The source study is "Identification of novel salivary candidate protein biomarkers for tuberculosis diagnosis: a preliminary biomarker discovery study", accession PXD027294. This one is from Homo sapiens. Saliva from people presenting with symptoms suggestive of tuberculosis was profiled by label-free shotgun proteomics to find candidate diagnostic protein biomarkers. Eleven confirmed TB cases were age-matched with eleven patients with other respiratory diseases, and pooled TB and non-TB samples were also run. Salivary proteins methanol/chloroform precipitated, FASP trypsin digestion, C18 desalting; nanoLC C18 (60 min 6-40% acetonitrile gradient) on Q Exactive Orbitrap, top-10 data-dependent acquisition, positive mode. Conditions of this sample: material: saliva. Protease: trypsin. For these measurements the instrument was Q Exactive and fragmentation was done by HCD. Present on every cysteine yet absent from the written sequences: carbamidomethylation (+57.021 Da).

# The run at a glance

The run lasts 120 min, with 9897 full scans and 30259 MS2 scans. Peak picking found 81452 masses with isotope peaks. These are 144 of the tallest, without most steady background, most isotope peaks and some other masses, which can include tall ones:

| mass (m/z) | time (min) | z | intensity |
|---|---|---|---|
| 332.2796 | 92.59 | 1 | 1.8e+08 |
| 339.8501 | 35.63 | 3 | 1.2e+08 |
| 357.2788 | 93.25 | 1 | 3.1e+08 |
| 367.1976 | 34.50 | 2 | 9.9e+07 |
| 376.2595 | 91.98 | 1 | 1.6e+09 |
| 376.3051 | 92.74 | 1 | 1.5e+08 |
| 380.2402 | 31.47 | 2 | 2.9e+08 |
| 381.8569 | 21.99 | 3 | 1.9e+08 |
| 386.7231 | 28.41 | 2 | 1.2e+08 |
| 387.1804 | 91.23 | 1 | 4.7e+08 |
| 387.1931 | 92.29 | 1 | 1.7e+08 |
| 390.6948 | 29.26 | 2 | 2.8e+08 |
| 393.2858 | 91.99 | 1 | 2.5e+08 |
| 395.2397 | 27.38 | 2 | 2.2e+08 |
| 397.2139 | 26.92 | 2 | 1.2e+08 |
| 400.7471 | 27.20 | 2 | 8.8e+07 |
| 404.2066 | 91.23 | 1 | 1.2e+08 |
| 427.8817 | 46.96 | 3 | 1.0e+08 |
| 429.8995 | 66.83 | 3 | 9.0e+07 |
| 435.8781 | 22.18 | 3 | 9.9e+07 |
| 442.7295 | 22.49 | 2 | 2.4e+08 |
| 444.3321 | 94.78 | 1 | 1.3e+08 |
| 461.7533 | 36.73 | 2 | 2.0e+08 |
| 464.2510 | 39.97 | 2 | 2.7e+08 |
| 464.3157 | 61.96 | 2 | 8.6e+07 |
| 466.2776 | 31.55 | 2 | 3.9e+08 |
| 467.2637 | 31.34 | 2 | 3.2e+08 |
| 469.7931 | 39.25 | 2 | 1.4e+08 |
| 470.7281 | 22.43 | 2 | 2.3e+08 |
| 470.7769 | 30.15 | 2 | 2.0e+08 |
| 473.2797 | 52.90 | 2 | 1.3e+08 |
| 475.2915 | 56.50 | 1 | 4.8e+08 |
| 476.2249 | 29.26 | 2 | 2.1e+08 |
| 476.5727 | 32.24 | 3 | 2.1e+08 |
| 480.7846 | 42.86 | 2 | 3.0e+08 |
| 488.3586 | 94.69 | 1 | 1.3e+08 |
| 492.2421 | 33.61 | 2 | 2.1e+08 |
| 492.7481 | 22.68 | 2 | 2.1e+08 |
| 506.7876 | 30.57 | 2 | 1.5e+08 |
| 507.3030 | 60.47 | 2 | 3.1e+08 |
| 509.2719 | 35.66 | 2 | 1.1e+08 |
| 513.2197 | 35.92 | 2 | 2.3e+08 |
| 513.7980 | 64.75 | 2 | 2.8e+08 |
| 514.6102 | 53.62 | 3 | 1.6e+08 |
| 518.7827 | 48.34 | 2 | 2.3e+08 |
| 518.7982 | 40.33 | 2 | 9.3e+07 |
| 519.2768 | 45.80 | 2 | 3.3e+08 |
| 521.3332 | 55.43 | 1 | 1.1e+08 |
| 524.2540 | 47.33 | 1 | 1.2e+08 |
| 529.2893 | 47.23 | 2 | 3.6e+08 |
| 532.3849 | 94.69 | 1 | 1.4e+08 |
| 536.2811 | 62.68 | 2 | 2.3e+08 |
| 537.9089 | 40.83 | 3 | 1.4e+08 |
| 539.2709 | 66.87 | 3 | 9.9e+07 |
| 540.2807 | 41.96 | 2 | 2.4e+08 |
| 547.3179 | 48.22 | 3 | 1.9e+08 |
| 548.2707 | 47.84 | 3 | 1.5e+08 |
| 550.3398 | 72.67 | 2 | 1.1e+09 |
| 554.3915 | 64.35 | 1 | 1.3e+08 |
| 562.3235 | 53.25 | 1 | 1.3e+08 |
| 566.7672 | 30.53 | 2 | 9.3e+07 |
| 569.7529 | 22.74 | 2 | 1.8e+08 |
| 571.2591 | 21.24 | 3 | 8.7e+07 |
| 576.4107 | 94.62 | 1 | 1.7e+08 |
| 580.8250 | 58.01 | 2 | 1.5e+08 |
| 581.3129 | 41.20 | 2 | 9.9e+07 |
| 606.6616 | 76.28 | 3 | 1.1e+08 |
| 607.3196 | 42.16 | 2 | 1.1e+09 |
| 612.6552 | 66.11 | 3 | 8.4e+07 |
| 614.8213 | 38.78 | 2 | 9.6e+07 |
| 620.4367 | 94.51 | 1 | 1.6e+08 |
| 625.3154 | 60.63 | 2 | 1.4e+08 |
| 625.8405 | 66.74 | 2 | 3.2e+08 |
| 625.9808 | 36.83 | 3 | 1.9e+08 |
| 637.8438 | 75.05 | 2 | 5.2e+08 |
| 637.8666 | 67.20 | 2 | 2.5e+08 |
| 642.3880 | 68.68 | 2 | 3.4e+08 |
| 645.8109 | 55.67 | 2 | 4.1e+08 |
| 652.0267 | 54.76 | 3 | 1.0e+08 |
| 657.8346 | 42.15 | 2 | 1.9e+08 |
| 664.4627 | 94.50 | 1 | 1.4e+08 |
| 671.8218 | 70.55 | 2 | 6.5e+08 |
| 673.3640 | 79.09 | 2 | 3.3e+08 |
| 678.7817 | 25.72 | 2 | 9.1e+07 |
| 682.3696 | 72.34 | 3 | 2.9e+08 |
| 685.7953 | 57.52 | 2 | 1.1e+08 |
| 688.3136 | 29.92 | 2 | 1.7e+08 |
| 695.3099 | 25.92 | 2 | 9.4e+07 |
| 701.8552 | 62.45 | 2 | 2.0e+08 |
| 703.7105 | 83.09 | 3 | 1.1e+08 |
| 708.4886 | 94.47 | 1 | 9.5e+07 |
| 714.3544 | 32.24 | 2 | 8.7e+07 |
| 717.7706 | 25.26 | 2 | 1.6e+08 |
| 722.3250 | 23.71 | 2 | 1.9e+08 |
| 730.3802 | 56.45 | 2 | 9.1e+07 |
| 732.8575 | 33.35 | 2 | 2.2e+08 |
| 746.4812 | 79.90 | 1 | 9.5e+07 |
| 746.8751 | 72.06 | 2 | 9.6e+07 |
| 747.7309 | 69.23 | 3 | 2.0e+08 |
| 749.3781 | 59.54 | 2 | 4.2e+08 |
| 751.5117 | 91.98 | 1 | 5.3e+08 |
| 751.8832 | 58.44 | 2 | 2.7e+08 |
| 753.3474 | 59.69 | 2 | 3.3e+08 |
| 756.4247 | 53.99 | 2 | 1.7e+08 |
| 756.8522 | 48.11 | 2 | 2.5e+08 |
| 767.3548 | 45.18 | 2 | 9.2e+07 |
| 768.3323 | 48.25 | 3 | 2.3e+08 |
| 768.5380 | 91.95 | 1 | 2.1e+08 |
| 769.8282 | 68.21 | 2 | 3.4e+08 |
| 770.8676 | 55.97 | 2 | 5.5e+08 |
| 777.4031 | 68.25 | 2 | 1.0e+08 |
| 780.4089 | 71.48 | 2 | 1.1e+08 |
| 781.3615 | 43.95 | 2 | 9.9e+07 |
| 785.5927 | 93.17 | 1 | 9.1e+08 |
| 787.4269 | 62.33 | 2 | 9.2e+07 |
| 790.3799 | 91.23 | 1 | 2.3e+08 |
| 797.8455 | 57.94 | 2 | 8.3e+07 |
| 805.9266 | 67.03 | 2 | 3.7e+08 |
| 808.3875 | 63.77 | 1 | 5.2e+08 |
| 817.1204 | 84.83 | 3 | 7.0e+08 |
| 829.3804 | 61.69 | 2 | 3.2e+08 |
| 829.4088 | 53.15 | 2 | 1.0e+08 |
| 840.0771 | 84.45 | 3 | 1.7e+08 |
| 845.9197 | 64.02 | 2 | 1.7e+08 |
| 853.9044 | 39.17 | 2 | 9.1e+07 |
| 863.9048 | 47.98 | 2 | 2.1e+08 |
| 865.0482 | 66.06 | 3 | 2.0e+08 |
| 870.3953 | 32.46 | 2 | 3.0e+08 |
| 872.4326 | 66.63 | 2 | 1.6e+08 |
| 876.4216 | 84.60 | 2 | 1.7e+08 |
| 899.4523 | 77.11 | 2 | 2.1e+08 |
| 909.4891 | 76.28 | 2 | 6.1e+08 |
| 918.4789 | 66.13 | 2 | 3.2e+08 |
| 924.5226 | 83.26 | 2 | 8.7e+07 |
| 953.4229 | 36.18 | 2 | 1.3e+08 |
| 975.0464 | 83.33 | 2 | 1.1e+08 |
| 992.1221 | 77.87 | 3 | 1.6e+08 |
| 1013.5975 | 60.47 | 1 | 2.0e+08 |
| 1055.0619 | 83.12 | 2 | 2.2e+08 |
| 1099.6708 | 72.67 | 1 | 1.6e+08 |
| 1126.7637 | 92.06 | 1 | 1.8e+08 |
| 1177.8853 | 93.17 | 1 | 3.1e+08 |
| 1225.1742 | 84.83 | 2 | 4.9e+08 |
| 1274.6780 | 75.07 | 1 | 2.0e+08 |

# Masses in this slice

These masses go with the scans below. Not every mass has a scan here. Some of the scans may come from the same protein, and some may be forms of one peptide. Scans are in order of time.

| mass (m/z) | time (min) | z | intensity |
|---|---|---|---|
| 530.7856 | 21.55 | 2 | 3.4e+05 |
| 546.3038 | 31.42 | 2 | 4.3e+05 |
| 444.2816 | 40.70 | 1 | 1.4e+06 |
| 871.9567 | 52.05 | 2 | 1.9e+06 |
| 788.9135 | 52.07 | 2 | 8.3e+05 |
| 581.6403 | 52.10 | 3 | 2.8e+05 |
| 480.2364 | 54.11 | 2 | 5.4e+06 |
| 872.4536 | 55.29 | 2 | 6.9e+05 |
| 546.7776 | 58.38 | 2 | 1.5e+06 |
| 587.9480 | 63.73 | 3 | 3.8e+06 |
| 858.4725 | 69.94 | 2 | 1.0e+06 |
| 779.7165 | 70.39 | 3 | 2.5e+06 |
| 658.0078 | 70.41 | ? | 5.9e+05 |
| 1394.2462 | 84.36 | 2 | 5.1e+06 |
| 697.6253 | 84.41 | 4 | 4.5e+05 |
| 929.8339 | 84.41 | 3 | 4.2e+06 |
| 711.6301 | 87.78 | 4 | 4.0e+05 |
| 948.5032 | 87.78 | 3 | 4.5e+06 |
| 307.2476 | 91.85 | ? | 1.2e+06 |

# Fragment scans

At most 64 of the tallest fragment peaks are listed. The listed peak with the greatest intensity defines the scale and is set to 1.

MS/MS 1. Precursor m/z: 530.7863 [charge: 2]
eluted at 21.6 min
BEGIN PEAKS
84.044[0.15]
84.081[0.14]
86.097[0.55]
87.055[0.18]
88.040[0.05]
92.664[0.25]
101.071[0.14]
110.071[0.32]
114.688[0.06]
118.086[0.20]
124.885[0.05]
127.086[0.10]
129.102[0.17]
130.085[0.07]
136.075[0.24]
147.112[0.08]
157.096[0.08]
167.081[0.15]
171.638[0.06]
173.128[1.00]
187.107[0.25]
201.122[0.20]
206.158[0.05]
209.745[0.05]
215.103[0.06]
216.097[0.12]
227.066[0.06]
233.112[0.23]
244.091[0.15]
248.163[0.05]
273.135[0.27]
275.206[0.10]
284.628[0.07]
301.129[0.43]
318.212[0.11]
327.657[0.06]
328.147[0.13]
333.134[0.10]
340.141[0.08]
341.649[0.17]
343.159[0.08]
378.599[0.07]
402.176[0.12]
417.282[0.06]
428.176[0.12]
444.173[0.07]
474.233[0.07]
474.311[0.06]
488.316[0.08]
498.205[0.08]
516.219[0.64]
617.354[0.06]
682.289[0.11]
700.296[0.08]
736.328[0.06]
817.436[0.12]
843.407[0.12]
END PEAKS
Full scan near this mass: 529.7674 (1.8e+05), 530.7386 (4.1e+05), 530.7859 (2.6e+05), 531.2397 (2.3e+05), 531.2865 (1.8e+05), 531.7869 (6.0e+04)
Possible identities: {"SLNEEAVK[Carbamyl]K": "leaning"}
From: Alpha-2-macroglobulin (A2M, P01023), if the peptide is right
Peak identities: a2 = 173.128; imm. L/I = 86.097; b2 = 201.122; imm. N = 87.055; y1-H2O = 129.102; imm. E-H2O = 84.044; imm. K-NH3 = 84.081; y2 = 318.212; y4 = 488.316; y1 = 147.112; y1-NH3 = 130.085; internal NEEA = 444.173; y5 = 617.354; y3 = 417.282

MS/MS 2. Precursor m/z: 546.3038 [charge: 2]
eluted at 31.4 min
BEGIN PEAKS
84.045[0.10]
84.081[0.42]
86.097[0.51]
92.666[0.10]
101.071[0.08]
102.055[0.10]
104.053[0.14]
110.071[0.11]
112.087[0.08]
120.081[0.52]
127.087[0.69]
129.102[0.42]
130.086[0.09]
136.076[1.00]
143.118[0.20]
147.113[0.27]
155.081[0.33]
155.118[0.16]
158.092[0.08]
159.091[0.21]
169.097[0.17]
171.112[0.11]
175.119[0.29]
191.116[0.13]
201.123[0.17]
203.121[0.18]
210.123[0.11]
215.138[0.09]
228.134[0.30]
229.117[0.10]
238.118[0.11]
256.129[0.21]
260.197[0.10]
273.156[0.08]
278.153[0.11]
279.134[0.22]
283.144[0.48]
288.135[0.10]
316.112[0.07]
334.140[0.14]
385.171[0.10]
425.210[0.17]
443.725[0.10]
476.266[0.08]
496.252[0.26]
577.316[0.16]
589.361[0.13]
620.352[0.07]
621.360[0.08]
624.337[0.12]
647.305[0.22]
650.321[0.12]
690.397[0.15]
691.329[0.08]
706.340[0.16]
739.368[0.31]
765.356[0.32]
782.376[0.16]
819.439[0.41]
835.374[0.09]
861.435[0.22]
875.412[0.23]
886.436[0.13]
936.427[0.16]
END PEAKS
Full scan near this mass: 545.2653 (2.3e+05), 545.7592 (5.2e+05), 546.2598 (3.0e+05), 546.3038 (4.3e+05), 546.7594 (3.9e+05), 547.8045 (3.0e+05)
Possible identities: {"TK[Carbamyl]ELTSELK": "fairly confident"}
From: Neutrophil gelatinase-associated lipocalin (LCN2, P80188)
Peak identities: imm. L/I = 86.097; imm. K-NH3 = 84.081; y1-H2O = 129.102; y7 = 819.439; y1 = 147.113; b2-NH3 = 256.129; y5 = 577.316; y6 = 690.397; y2 = 260.197; imm. E-H2O = 84.045; imm. E = 102.055; b3-NH3 = 385.171; y1-NH3 = 130.086; b2 = 273.156; y4 = 476.266

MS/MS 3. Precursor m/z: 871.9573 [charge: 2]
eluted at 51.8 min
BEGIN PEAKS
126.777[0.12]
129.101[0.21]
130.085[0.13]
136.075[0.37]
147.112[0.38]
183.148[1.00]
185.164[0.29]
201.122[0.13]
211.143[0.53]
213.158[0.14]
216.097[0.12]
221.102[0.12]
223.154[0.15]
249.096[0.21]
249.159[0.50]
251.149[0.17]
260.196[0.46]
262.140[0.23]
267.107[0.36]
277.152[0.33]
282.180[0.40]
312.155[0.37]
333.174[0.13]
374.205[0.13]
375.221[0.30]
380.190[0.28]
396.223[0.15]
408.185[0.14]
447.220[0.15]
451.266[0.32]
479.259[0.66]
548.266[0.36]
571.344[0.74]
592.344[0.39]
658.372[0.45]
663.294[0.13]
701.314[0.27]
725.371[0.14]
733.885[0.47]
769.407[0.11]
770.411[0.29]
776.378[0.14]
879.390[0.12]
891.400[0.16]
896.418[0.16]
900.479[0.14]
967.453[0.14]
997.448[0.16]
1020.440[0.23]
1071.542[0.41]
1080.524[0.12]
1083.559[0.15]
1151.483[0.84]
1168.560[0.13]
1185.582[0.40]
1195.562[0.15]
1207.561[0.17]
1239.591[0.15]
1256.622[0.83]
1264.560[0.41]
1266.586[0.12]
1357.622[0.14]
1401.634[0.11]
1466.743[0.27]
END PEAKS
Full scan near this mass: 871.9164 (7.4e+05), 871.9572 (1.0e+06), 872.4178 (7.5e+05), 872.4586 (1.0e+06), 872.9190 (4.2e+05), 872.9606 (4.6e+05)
Possible identities: {"LYPIANGNNQSPVDIK": "confident"}
From: Carbonic anhydrase 1 (CA1, P00915)
Peak identities: y12 = 1256.622; y5 = 571.344; a2 = 249.159; y14++ = 733.885; y2 = 260.196; y6 = 658.372; y10 = 1071.542; internal PIA = 282.180; y11 = 1185.582; y1 = 147.112; imm. Y = 136.075; internal PVD = 312.155; b2 = 277.152; y3 = 375.221; y14 = 1466.743; y1-H2O = 129.101; y12-NH3 = 1239.591; internal PIAN = 396.223; y14-NH3++ = 725.371; y8 = 900.479; y11-NH3 = 1168.560; y1-NH3 = 130.085; b3 = 374.205; y7-NH3 = 769.407
Likely also present: VIEHIMEDLDTNADK, charge 2, m/z 871.92; its peaks: b2 = 213.158; y2 = 262.140; y3 = 333.174; y4 = 447.220; b4 = 479.259; y5 = 548.266; b5 = 592.344; y6 = 663.294; y7 = 776.378; y8 = 891.400; b8 = 967.453; y9 = 1020.440; y10 = 1151.483; b10 = 1195.562; y11 = 1264.560; y12 = 1401.634

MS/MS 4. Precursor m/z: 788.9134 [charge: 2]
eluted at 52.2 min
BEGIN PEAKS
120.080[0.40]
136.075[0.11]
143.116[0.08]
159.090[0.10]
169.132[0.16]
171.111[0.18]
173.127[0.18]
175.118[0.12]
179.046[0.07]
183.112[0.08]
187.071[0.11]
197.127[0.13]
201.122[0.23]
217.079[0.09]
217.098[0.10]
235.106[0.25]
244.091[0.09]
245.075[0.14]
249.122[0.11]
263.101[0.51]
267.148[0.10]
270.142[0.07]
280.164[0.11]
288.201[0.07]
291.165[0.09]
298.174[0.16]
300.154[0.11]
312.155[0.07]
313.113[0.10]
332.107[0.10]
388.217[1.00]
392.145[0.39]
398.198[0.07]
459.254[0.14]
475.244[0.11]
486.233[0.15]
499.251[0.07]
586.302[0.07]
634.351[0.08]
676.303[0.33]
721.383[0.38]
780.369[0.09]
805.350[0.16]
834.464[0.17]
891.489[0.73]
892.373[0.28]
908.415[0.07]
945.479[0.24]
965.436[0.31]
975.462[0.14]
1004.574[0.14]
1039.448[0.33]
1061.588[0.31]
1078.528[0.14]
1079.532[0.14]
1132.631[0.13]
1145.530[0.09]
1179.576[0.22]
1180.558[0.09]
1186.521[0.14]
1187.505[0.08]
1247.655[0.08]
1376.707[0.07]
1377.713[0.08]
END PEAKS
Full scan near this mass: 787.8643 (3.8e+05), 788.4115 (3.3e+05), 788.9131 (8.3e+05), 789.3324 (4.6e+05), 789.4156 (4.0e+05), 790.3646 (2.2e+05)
Possible identities: {"LSEDAGLGISSTASLR": "confident"}
From: Alpha-2-macroglobulin (A2M, P01023) (or a close relative)
Peak identities: y9 = 891.489; y7 = 721.383; y11 = 1061.588; b2 = 201.122; a2 = 173.127; y8 = 834.464; y10 = 1004.574; y12 = 1132.631; y1 = 175.118; internal SED = 332.107; internal DAG = 244.091; y6 = 634.351; b2-H2O = 183.112; y13 = 1247.655; y14 13C = 1377.713; b3-H2O = 312.155; y2 = 288.201; y14 = 1376.707

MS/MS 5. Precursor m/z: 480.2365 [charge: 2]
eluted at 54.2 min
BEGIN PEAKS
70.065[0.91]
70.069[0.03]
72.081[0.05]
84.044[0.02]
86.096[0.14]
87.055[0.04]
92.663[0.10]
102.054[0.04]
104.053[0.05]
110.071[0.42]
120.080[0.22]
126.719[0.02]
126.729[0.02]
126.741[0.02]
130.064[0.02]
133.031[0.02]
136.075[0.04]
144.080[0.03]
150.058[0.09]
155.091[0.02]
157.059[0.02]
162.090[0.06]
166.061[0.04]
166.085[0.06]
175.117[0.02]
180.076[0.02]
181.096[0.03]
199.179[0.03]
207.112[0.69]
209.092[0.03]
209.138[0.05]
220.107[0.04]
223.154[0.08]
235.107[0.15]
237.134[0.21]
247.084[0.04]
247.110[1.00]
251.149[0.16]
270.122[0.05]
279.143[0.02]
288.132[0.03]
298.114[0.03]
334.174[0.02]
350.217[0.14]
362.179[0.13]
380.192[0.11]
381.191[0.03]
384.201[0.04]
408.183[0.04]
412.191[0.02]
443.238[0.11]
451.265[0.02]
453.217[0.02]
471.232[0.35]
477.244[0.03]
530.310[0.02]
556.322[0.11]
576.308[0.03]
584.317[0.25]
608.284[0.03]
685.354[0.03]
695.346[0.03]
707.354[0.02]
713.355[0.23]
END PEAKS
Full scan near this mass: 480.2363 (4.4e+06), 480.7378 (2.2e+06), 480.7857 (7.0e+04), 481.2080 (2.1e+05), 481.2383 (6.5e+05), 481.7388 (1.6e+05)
Possible identities: {"SFVHLEPM": "confident"}
From: Alpha-2-macroglobulin (A2M, P01023)
Peak identities: y2 = 247.110; imm. P = 70.065; a2 = 207.112; imm. H = 110.071; b4 = 471.232; b5 = 584.317; b6 = 713.355; imm. F = 120.080; internal VH = 237.134; internal HL = 251.149; b2 = 235.107; imm. L/I = 86.096; internal VHL = 350.217; internal HLE-H2O = 362.179; a4 = 443.238; internal HLE = 380.192; a5 = 556.322; y1 = 150.058; internal HL-CO = 223.154; imm. V = 72.081; internal VH-CO = 209.138; imm. M = 104.053; internal FVH = 384.201; imm. E = 102.054; internal HLEP = 477.244; b6-H2O = 695.346; y5-H2O = 608.284; y6-H2O = 707.354; b3 = 334.174; imm. E-H2O = 84.044

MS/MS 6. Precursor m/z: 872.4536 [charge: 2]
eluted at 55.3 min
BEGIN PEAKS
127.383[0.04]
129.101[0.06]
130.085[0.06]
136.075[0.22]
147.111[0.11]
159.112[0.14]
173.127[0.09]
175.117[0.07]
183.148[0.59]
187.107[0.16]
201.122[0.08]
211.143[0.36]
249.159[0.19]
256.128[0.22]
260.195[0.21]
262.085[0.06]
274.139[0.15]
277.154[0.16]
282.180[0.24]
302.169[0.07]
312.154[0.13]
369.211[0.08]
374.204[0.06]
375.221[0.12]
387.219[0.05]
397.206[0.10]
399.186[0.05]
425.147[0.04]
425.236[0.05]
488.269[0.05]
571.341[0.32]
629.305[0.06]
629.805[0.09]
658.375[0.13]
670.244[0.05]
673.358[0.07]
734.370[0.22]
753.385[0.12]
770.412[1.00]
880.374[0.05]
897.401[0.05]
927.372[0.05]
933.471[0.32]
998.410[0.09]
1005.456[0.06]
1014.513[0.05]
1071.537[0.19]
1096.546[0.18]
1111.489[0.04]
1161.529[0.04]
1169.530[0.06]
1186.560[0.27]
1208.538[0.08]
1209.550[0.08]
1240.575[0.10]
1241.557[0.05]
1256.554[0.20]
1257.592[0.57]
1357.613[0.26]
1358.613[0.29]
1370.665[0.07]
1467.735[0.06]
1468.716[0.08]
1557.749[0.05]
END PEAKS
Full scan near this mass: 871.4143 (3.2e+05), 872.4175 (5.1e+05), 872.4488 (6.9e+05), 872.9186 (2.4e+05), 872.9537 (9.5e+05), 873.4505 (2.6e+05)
Against scan 3, this peptide measures about 0.99 Da heavier. The peaks in common include scan 3's b2, b3, y1, y2, y3, y5, y6 and y10. Shifted by that mass, divided by the ion's charge: scan 3's y11 to 1186.560, y12 to 1257.592, y14 to 1467.735, y14++ to 734.370.
Possible identities: {"LYPIAN[Deamidated]GNNQSPVDIK": "fairly confident"}
From: Carbonic anhydrase 1 (CA1, P00915)
Peak identities: y12 = 1257.592; y5 = 571.341; y11 = 1186.560; internal PIA = 282.180; imm. Y = 136.075; y14++ = 734.370; y2 = 260.195; y10 = 1071.537; a2 = 249.159; b2 = 277.154; internal PVD = 312.154; y6 = 658.375; y3 = 375.221; y1 = 147.111; internal PIAN[Deamidated] = 397.206; y12-NH3 = 1240.575; y12++ 13C = 629.805; b6 = 673.358; y1-H2O = 129.101; y12++ = 629.305; y14 = 1467.735; y11-NH3 = 1169.530; b3 = 374.204; y1-NH3 = 130.085; y9 = 1014.513; internal PVDI = 425.236; internal SPVD = 399.186

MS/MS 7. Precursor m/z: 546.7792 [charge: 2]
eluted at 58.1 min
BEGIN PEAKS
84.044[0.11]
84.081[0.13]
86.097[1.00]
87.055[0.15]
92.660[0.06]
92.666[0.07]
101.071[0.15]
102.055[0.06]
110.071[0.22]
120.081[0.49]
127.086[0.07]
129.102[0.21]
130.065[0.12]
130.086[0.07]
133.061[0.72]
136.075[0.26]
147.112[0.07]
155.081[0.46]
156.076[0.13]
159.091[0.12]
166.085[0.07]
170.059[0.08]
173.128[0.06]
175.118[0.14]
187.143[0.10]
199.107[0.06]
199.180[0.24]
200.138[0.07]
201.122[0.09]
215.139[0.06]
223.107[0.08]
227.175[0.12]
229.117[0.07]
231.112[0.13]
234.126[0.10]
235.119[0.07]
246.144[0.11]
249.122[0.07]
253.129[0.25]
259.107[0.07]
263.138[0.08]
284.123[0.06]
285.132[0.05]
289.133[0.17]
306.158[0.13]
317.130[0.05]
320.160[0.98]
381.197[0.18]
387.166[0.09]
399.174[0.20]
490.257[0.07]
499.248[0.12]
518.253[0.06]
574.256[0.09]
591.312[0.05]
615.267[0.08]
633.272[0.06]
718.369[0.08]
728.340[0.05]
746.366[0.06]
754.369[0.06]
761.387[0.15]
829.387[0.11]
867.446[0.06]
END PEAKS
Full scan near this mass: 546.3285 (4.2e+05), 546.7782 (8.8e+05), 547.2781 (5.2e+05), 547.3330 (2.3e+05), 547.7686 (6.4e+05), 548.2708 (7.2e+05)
Possible identities: {"FNHFSLTLN": "confident"}
From: Glucose-6-phosphate isomerase (GPI, P06744)
Peak identities: imm. L/I = 86.097; y1 = 133.061; imm. F = 120.081; imm. H = 110.071; b3 = 399.174; imm. N = 87.055; b7-H2O = 829.387; y2 = 246.144; a2 = 234.126; a6 = 718.369; b5-H2O = 615.267; y2-NH3 = 229.117; b6 = 746.366; b5 = 633.272; b6-H2O = 728.340

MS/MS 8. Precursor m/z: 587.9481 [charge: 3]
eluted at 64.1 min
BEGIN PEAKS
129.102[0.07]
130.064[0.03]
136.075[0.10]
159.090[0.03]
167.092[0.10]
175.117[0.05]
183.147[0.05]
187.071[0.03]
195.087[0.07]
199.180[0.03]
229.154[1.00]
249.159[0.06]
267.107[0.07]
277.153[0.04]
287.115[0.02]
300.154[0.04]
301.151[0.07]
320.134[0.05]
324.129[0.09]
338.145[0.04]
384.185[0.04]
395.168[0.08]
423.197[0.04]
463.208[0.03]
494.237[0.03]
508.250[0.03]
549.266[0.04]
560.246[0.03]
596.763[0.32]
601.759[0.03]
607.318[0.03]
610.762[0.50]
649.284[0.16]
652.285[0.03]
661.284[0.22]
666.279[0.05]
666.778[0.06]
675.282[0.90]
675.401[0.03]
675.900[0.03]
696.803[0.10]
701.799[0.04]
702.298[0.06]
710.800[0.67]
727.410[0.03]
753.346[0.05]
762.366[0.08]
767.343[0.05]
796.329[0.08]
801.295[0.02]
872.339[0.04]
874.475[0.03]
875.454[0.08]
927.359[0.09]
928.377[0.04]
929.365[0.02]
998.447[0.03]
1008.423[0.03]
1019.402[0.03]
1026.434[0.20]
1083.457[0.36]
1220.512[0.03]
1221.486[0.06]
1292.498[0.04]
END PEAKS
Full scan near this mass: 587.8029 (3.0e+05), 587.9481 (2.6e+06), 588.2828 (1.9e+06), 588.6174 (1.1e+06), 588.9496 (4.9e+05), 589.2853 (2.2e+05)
Possible identities: {"KGDTFSCMVGHEALPL": "confident"}
From: Immunoglobulin heavy constant alpha 1 (IGHA1, P01876)
Peak identities: y2 = 229.154; b12++ = 675.282; b13++ = 710.800; b11++ = 610.762; b10 = 1083.457; b9 = 1026.434; internal GH-CO = 167.092; internal GHE = 324.129; b8 = 927.359; internal GHEA = 395.168; b7 = 796.329; b3 = 301.151; internal HE = 267.107; internal GH = 195.087; b13-H2O++ 13C = 702.298; b12-H2O++ 13C = 666.778; b14++ = 767.343; b12-H2O++ = 666.279; internal HEA-H2O = 320.134; b13-H2O++ = 701.799; b5 = 549.266; internal HEA = 338.145; internal VGHE = 423.197; b4-H2O = 384.185; a9 = 998.447; b11-H2O++ = 601.759; b9-H2O = 1008.423; b11 = 1220.512

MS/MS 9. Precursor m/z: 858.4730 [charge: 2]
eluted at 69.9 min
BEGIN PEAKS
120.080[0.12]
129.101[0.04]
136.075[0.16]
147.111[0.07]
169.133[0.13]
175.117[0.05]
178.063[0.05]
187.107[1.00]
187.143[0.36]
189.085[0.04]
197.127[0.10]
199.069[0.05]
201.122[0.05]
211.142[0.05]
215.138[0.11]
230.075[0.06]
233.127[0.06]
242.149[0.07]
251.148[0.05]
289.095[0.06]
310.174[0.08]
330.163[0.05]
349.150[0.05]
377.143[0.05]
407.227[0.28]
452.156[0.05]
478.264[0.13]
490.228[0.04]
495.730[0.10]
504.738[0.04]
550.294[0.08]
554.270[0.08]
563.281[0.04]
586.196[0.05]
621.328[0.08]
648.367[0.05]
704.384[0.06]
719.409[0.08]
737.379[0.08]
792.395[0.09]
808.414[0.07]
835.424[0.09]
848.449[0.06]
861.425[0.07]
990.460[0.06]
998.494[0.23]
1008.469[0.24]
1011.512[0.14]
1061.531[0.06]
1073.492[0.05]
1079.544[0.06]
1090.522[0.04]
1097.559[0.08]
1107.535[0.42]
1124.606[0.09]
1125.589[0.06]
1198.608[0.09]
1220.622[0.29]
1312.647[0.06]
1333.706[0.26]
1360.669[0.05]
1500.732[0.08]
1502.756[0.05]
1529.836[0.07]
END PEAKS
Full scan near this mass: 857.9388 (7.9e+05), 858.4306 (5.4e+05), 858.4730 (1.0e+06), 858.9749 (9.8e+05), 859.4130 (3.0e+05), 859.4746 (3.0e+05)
Possible identities: {"HIADLAGNSEVILPVPA": "confident"}
From: Alpha-enolase (ENO1, P06733)
Peak identities: y2 = 187.107; b11 = 1107.535; b12 = 1220.622; b13 = 1333.706; b10 = 1008.469; internal PV-CO = 169.133; b10-H2O++ = 495.730; internal PV = 197.127; b8 = 792.395; b11++ = 554.270; b5 = 550.294; b6 = 621.328; internal LAG = 242.149; b10-H2O = 990.460; a11 = 1079.544; b2 = 251.148; internal LP = 211.142; b10++ = 504.738

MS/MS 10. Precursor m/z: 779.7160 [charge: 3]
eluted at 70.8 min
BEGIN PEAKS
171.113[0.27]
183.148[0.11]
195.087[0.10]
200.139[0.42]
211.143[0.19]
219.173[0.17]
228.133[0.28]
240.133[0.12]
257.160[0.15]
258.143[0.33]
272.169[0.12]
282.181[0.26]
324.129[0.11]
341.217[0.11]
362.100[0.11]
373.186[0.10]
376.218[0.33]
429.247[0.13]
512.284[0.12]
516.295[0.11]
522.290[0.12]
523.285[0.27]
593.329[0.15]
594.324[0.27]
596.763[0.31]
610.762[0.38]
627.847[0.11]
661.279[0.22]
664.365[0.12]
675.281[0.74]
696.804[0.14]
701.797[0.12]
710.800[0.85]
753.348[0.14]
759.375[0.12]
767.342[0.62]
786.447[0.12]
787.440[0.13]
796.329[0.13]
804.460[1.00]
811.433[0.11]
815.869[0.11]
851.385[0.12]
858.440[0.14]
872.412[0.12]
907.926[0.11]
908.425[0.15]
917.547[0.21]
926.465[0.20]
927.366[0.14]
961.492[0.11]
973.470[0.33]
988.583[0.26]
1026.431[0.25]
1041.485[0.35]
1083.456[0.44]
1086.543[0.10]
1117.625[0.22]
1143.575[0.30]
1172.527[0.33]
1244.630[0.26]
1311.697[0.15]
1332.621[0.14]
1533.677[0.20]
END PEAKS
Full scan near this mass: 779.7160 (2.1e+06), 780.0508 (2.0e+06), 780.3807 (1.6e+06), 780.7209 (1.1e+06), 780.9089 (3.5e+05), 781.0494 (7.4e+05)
Against scan 8, this peptide measures about 575.30 Da heavier. Recurring here: scan 8's b7, b8, b9, b10, b11++, b12++, b13++ and b14++. Moved by the same mass: scan 8's y2 to 804.460 (y7 here).
Possible identities: {"KGDTFSCMVGHEALPLAFTQK": "confident"}
From: Immunoglobulin heavy constant alpha 1 (IGHA1, P01876)
Peak identities: y7 = 804.460; b13++ = 710.800; b12++ = 675.281; b14++ = 767.342; b10 = 1083.456; b11++ = 610.762; y2-NH3 = 258.143; y3 = 376.218; y4 = 523.285; y5 = 594.324; internal ALP = 282.181; y9 = 988.583; b9 = 1026.431; y10 = 1117.625; y8 = 917.547; b14 = 1533.677; internal LP = 211.143; y2-H2O = 257.160; b17++ 13C = 908.425; y12 = 1311.697; b8 = 927.366; internal PLAF = 429.247; b7 = 796.329; y7-NH3 = 787.440; b16++ = 872.412; y7-H2O = 786.447; b13-H2O++ = 701.797; internal GHE = 324.129; internal LP-CO = 183.148; y11++ = 627.847; b15++ = 815.869; b17++ = 907.926; internal GH = 195.087
Likely also present: TTLTGLDVQDMLPR, charge 2, m/z 780.41; its peaks: y2 = 272.169; y4 = 516.295; y6 = 759.375; y8 = 973.470; y10 = 1143.575; y11 = 1244.630

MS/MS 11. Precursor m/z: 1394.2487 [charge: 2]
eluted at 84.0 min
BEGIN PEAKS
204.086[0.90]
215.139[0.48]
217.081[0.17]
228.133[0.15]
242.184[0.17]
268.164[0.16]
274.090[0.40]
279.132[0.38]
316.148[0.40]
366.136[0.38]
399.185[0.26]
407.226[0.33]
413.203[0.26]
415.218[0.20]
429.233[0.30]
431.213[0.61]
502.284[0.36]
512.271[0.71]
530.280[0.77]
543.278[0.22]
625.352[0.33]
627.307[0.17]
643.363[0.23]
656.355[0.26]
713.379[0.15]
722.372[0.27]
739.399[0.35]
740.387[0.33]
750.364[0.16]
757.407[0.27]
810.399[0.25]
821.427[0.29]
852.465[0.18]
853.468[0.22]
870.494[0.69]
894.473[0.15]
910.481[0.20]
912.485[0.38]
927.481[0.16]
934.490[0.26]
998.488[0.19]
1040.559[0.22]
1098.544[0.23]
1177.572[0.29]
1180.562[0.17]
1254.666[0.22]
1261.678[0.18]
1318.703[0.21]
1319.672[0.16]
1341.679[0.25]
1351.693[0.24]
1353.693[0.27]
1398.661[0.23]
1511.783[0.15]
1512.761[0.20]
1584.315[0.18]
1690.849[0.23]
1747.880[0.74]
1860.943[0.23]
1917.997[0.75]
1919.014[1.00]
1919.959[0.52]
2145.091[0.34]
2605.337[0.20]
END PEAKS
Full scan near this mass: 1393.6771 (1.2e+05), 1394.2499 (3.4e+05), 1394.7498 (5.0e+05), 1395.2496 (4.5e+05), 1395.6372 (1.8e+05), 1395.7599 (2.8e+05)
Possible identities: {"TITDVINIGIGGSDLGPLMVTEALKPY": "confident"}
From: Glucose-6-phosphate isomerase (GPI, P06744)
Peak identities: y19 13C = 1919.014; b5 = 530.280; y19 = 1917.997; y17 = 1747.880; b5-H2O = 512.271; b8 = 870.494; b4 = 431.213; b2 = 215.139; internal TDV = 316.148; y2 = 279.132; a5 = 502.284; b7-H2O = 739.399; y21 = 2145.091; y3 = 407.226; b6-H2O = 625.352; b7-NH3 = 740.387; internal ITDV = 429.233; y7 = 821.427; b7 = 757.407; b4-H2O = 413.203; y18 = 1860.943; b6 = 643.363; y16 = 1690.849; b8-NH3 = 853.468; y12 = 1318.703; internal TEAL = 415.218; b9-NH3 = 910.481; y11 = 1261.678; b8-H2O = 852.465; internal LK = 242.184; internal TD = 217.081; internal LGP = 268.164; internal IN = 228.133

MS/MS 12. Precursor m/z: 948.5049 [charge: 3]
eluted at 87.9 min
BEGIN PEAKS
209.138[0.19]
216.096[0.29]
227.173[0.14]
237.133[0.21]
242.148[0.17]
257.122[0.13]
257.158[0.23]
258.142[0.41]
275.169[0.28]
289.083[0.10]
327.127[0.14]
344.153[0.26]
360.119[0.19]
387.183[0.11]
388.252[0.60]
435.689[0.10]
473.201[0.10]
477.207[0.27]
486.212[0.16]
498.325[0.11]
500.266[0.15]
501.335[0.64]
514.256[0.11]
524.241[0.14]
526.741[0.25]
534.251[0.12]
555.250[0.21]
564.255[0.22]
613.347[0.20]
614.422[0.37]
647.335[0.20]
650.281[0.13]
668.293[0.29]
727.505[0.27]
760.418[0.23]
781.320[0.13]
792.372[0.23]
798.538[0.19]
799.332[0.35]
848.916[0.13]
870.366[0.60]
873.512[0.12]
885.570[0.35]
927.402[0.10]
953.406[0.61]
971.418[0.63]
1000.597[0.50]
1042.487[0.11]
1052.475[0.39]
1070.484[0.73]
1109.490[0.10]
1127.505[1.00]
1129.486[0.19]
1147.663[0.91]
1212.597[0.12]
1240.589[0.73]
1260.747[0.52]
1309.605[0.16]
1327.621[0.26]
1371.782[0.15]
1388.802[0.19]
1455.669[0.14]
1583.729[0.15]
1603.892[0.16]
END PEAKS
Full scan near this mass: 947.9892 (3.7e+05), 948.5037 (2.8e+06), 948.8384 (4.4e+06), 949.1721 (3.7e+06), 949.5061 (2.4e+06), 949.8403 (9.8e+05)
Possible identities: {"HVGTEGSMATVGLSQQLFDSALLLLQK": "confident"}
From: BPI fold-containing family B member 2 (BPIFB2, Q8N4F0)
Peak identities: b12 = 1127.505; y10 = 1147.663; b11 = 1070.484; b13 = 1240.589; y4 = 501.335; b10 = 971.418; b10-H2O = 953.406; b9 = 870.366; y3 = 388.252; y11 = 1260.747; y9 = 1000.597; y2-NH3 = 258.142; b11-H2O = 1052.475; y5 = 614.422; y8 = 885.570; b8 = 799.332; internal SQ = 216.096; b7 = 668.293; y2 = 275.169; b10-H2O++ = 477.207; y6 = 727.505; internal SQQ = 344.153; b14 = 1327.621; b11-H2O++ = 526.741; b16++ = 792.372; y2-H2O = 257.158; b12++ = 564.255; b2 = 237.133; b12-H2O++ = 555.250; y12 = 1388.802; a2 = 209.138; y7 = 798.538; internal QL = 242.148; y14 = 1603.892; b10++ = 486.212; b14-H2O = 1309.605; b16 = 1583.729; y12-NH3 = 1371.782; internal LL = 227.173; b5 = 524.241; b15 = 1455.669; b17++ = 848.916; internal QQ = 257.122; b7-H2O = 650.281; b8-H2O = 781.320; a13 = 1212.597; internal VGTE = 387.183; a11 = 1042.487; b12-H2O = 1109.490; b9++ = 435.689

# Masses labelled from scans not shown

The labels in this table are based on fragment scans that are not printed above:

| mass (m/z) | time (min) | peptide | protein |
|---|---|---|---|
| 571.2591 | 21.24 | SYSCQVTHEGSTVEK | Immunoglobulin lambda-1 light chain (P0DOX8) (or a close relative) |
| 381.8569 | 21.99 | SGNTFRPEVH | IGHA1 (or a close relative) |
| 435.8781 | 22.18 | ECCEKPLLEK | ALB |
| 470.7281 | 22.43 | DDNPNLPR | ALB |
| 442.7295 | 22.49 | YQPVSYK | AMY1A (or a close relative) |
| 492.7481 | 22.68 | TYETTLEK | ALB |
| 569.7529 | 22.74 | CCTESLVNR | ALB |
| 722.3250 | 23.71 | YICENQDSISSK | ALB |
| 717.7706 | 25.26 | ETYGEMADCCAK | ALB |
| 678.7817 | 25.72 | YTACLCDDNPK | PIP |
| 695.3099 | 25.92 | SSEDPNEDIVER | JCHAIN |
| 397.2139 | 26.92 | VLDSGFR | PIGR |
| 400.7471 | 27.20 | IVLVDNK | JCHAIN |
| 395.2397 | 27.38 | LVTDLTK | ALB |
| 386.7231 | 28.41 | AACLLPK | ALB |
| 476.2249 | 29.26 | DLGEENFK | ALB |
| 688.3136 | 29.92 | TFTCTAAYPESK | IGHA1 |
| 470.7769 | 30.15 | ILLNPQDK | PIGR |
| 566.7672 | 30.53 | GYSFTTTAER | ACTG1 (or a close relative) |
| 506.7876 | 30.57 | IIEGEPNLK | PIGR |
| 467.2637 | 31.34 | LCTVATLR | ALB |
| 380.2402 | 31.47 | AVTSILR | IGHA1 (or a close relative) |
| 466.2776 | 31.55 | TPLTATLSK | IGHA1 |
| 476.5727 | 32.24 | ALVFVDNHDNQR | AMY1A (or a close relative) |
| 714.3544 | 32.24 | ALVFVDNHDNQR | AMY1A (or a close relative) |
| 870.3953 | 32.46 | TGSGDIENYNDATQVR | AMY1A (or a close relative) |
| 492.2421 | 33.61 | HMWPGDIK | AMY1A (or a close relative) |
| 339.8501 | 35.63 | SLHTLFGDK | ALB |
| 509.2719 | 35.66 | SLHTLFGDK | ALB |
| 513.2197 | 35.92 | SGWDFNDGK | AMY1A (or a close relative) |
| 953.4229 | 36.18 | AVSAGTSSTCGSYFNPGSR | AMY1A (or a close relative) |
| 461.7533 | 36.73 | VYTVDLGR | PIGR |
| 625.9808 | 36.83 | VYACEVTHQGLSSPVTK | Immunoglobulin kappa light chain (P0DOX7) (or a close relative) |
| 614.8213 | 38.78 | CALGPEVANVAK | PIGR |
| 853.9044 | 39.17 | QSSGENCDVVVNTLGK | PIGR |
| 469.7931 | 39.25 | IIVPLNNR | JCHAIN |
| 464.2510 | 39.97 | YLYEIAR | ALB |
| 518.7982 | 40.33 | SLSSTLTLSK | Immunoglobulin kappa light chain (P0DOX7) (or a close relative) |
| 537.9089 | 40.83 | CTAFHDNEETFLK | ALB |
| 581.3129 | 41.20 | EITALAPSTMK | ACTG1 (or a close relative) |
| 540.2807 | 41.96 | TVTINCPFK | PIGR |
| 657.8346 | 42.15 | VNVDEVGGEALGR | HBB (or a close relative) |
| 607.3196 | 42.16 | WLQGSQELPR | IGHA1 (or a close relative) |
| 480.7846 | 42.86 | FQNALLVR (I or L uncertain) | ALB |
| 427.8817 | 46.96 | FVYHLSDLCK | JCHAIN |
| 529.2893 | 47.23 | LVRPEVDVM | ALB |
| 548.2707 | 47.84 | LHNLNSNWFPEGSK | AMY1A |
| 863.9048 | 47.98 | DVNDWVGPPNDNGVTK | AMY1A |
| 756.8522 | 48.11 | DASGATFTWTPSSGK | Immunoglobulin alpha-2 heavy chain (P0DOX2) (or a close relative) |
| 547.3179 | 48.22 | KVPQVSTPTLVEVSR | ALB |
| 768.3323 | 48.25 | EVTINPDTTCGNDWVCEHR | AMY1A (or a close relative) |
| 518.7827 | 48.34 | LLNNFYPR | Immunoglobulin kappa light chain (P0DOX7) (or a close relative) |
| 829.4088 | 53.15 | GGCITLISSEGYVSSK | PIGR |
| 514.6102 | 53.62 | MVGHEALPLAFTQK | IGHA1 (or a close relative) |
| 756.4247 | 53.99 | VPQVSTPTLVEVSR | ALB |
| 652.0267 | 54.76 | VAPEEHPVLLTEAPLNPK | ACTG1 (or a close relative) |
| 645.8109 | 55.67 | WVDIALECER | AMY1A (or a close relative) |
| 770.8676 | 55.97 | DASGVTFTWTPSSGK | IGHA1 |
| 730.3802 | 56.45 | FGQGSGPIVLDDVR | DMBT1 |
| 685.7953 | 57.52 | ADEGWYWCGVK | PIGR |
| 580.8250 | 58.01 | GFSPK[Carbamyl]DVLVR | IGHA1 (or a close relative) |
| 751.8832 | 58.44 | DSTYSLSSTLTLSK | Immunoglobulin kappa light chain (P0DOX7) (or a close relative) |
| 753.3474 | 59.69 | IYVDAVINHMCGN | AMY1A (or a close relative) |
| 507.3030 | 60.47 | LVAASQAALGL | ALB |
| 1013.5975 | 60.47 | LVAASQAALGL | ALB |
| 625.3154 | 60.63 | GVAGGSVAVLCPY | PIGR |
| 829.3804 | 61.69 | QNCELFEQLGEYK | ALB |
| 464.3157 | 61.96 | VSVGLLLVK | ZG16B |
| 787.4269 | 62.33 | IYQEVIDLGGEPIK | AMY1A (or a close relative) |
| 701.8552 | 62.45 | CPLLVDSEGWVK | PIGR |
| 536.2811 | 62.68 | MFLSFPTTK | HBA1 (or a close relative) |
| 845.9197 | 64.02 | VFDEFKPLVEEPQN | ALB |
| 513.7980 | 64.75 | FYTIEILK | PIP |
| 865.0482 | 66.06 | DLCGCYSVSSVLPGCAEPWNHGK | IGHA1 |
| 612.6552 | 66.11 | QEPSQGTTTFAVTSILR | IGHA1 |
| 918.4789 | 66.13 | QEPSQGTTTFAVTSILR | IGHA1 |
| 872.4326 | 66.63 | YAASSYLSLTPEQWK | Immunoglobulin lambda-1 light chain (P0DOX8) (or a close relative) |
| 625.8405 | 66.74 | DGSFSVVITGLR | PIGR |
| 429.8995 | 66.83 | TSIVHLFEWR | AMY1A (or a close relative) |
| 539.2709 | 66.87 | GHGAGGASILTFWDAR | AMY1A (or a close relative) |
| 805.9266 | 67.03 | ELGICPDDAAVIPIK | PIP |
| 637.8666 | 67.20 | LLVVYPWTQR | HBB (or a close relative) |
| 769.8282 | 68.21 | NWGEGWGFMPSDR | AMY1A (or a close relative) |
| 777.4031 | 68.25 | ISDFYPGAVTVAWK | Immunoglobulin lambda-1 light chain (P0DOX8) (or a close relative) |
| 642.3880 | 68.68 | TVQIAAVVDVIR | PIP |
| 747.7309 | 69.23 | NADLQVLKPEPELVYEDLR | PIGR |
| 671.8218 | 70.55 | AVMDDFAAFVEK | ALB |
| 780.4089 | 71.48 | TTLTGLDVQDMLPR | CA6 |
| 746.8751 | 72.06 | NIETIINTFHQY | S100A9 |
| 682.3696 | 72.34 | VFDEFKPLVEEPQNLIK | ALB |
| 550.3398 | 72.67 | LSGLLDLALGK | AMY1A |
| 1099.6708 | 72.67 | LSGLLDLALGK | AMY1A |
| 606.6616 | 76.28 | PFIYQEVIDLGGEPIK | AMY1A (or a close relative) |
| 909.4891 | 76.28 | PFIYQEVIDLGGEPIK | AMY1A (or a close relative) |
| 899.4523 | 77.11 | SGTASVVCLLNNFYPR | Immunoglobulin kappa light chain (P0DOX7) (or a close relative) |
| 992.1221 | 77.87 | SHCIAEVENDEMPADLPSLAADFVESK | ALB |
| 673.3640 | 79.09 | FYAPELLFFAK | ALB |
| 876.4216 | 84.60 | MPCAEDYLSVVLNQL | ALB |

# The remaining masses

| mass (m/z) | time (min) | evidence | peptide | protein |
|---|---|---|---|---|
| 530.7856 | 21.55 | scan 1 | SLNEEAVK[Carbamyl]K (uncertain) | A2M, if the peptide is right |
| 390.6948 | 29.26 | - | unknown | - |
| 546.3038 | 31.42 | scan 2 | TK[Carbamyl]ELTSELK | LCN2 |
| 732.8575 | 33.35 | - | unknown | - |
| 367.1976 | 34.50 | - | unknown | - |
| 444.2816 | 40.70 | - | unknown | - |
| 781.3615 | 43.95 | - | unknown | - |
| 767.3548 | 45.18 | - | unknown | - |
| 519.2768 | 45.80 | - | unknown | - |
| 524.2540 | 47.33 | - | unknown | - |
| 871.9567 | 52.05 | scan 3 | LYPIANGNNQSPVDIK | CA1 |
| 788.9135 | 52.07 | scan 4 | LSEDAGLGISSTASLR | A2M (or a close relative) |
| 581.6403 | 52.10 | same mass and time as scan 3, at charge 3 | LYPIANGNNQSPVDIK | CA1 |
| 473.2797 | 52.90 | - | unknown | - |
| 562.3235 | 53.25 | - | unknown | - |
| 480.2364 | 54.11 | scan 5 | SFVHLEPM | A2M |
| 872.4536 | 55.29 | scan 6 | LYPIAN[Deamidated]GNNQSPVDIK | CA1 |
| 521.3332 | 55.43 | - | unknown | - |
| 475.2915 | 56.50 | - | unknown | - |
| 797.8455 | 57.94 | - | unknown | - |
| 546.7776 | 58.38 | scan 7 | FNHFSLTLN | GPI |
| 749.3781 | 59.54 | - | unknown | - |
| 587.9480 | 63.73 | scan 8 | KGDTFSCMVGHEALPL | IGHA1 |
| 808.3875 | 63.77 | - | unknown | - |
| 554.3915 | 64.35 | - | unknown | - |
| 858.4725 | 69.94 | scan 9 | HIADLAGNSEVILPVPA | ENO1 |
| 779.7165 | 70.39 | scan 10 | KGDTFSCMVGHEALPLAFTQK | IGHA1 |
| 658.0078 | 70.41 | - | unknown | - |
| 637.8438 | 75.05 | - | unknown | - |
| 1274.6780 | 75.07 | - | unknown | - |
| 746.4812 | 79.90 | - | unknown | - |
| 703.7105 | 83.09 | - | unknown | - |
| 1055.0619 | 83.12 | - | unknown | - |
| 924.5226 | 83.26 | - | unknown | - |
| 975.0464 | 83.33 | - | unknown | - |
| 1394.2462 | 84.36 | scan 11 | TITDVINIGIGGSDLGPLMVTEALKPY | GPI |
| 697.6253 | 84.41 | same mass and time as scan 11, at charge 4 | TITDVINIGIGGSDLGPLMVTEALKPY | GPI |
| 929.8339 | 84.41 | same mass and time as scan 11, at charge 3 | TITDVINIGIGGSDLGPLMVTEALKPY | GPI |
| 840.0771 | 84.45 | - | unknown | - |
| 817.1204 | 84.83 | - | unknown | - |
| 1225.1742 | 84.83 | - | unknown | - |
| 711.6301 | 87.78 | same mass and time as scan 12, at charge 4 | HVGTEGSMATVGLSQQLFDSALLLLQK | BPIFB2 |
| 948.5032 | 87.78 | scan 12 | HVGTEGSMATVGLSQQLFDSALLLLQK | BPIFB2 |
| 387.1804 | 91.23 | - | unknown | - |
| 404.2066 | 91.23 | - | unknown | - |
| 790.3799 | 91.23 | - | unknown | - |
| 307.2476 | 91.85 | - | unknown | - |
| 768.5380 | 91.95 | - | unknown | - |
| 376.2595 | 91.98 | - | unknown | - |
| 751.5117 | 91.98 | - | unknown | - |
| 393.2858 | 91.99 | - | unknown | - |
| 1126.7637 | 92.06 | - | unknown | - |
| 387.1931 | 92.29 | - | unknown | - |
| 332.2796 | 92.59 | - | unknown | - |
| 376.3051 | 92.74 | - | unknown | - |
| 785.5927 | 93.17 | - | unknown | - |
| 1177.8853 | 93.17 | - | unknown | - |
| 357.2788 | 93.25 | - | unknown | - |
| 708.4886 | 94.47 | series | likely an ethoxylated polymer, one of a series with steps of C2H4O | - |
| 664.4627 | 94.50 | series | likely an ethoxylated polymer, one of a series with steps of C2H4O | - |
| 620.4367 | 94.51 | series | likely an ethoxylated polymer, one of a series with steps of C2H4O | - |
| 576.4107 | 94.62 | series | likely an ethoxylated polymer, one of a series with steps of C2H4O | - |
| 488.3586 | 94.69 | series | likely an ethoxylated polymer, one of a series with steps of C2H4O | - |
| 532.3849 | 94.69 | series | likely an ethoxylated polymer, one of a series with steps of C2H4O | - |
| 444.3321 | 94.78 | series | likely an ethoxylated polymer, one of a series with steps of C2H4O | - |

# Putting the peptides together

- Scans 4 and 5: 2 peptides of Alpha-2-macroglobulin (A2M, P01023). These scans cover residues 457-464 and 772-787 of its 1474 residues. 1 of the peptides could also come from a close relative. Scan 1 may belong here too.
- Scans 7 and 11: 2 peptides of Glucose-6-phosphate isomerase (GPI, P06744). These scans cover residues 37-45 and 148-174 of its 558 residues.
- Scans 8 and 10: 2 peptides of Immunoglobulin heavy constant alpha 1 (IGHA1, P01876). These scans cover residues 307-327 of its 398 residues.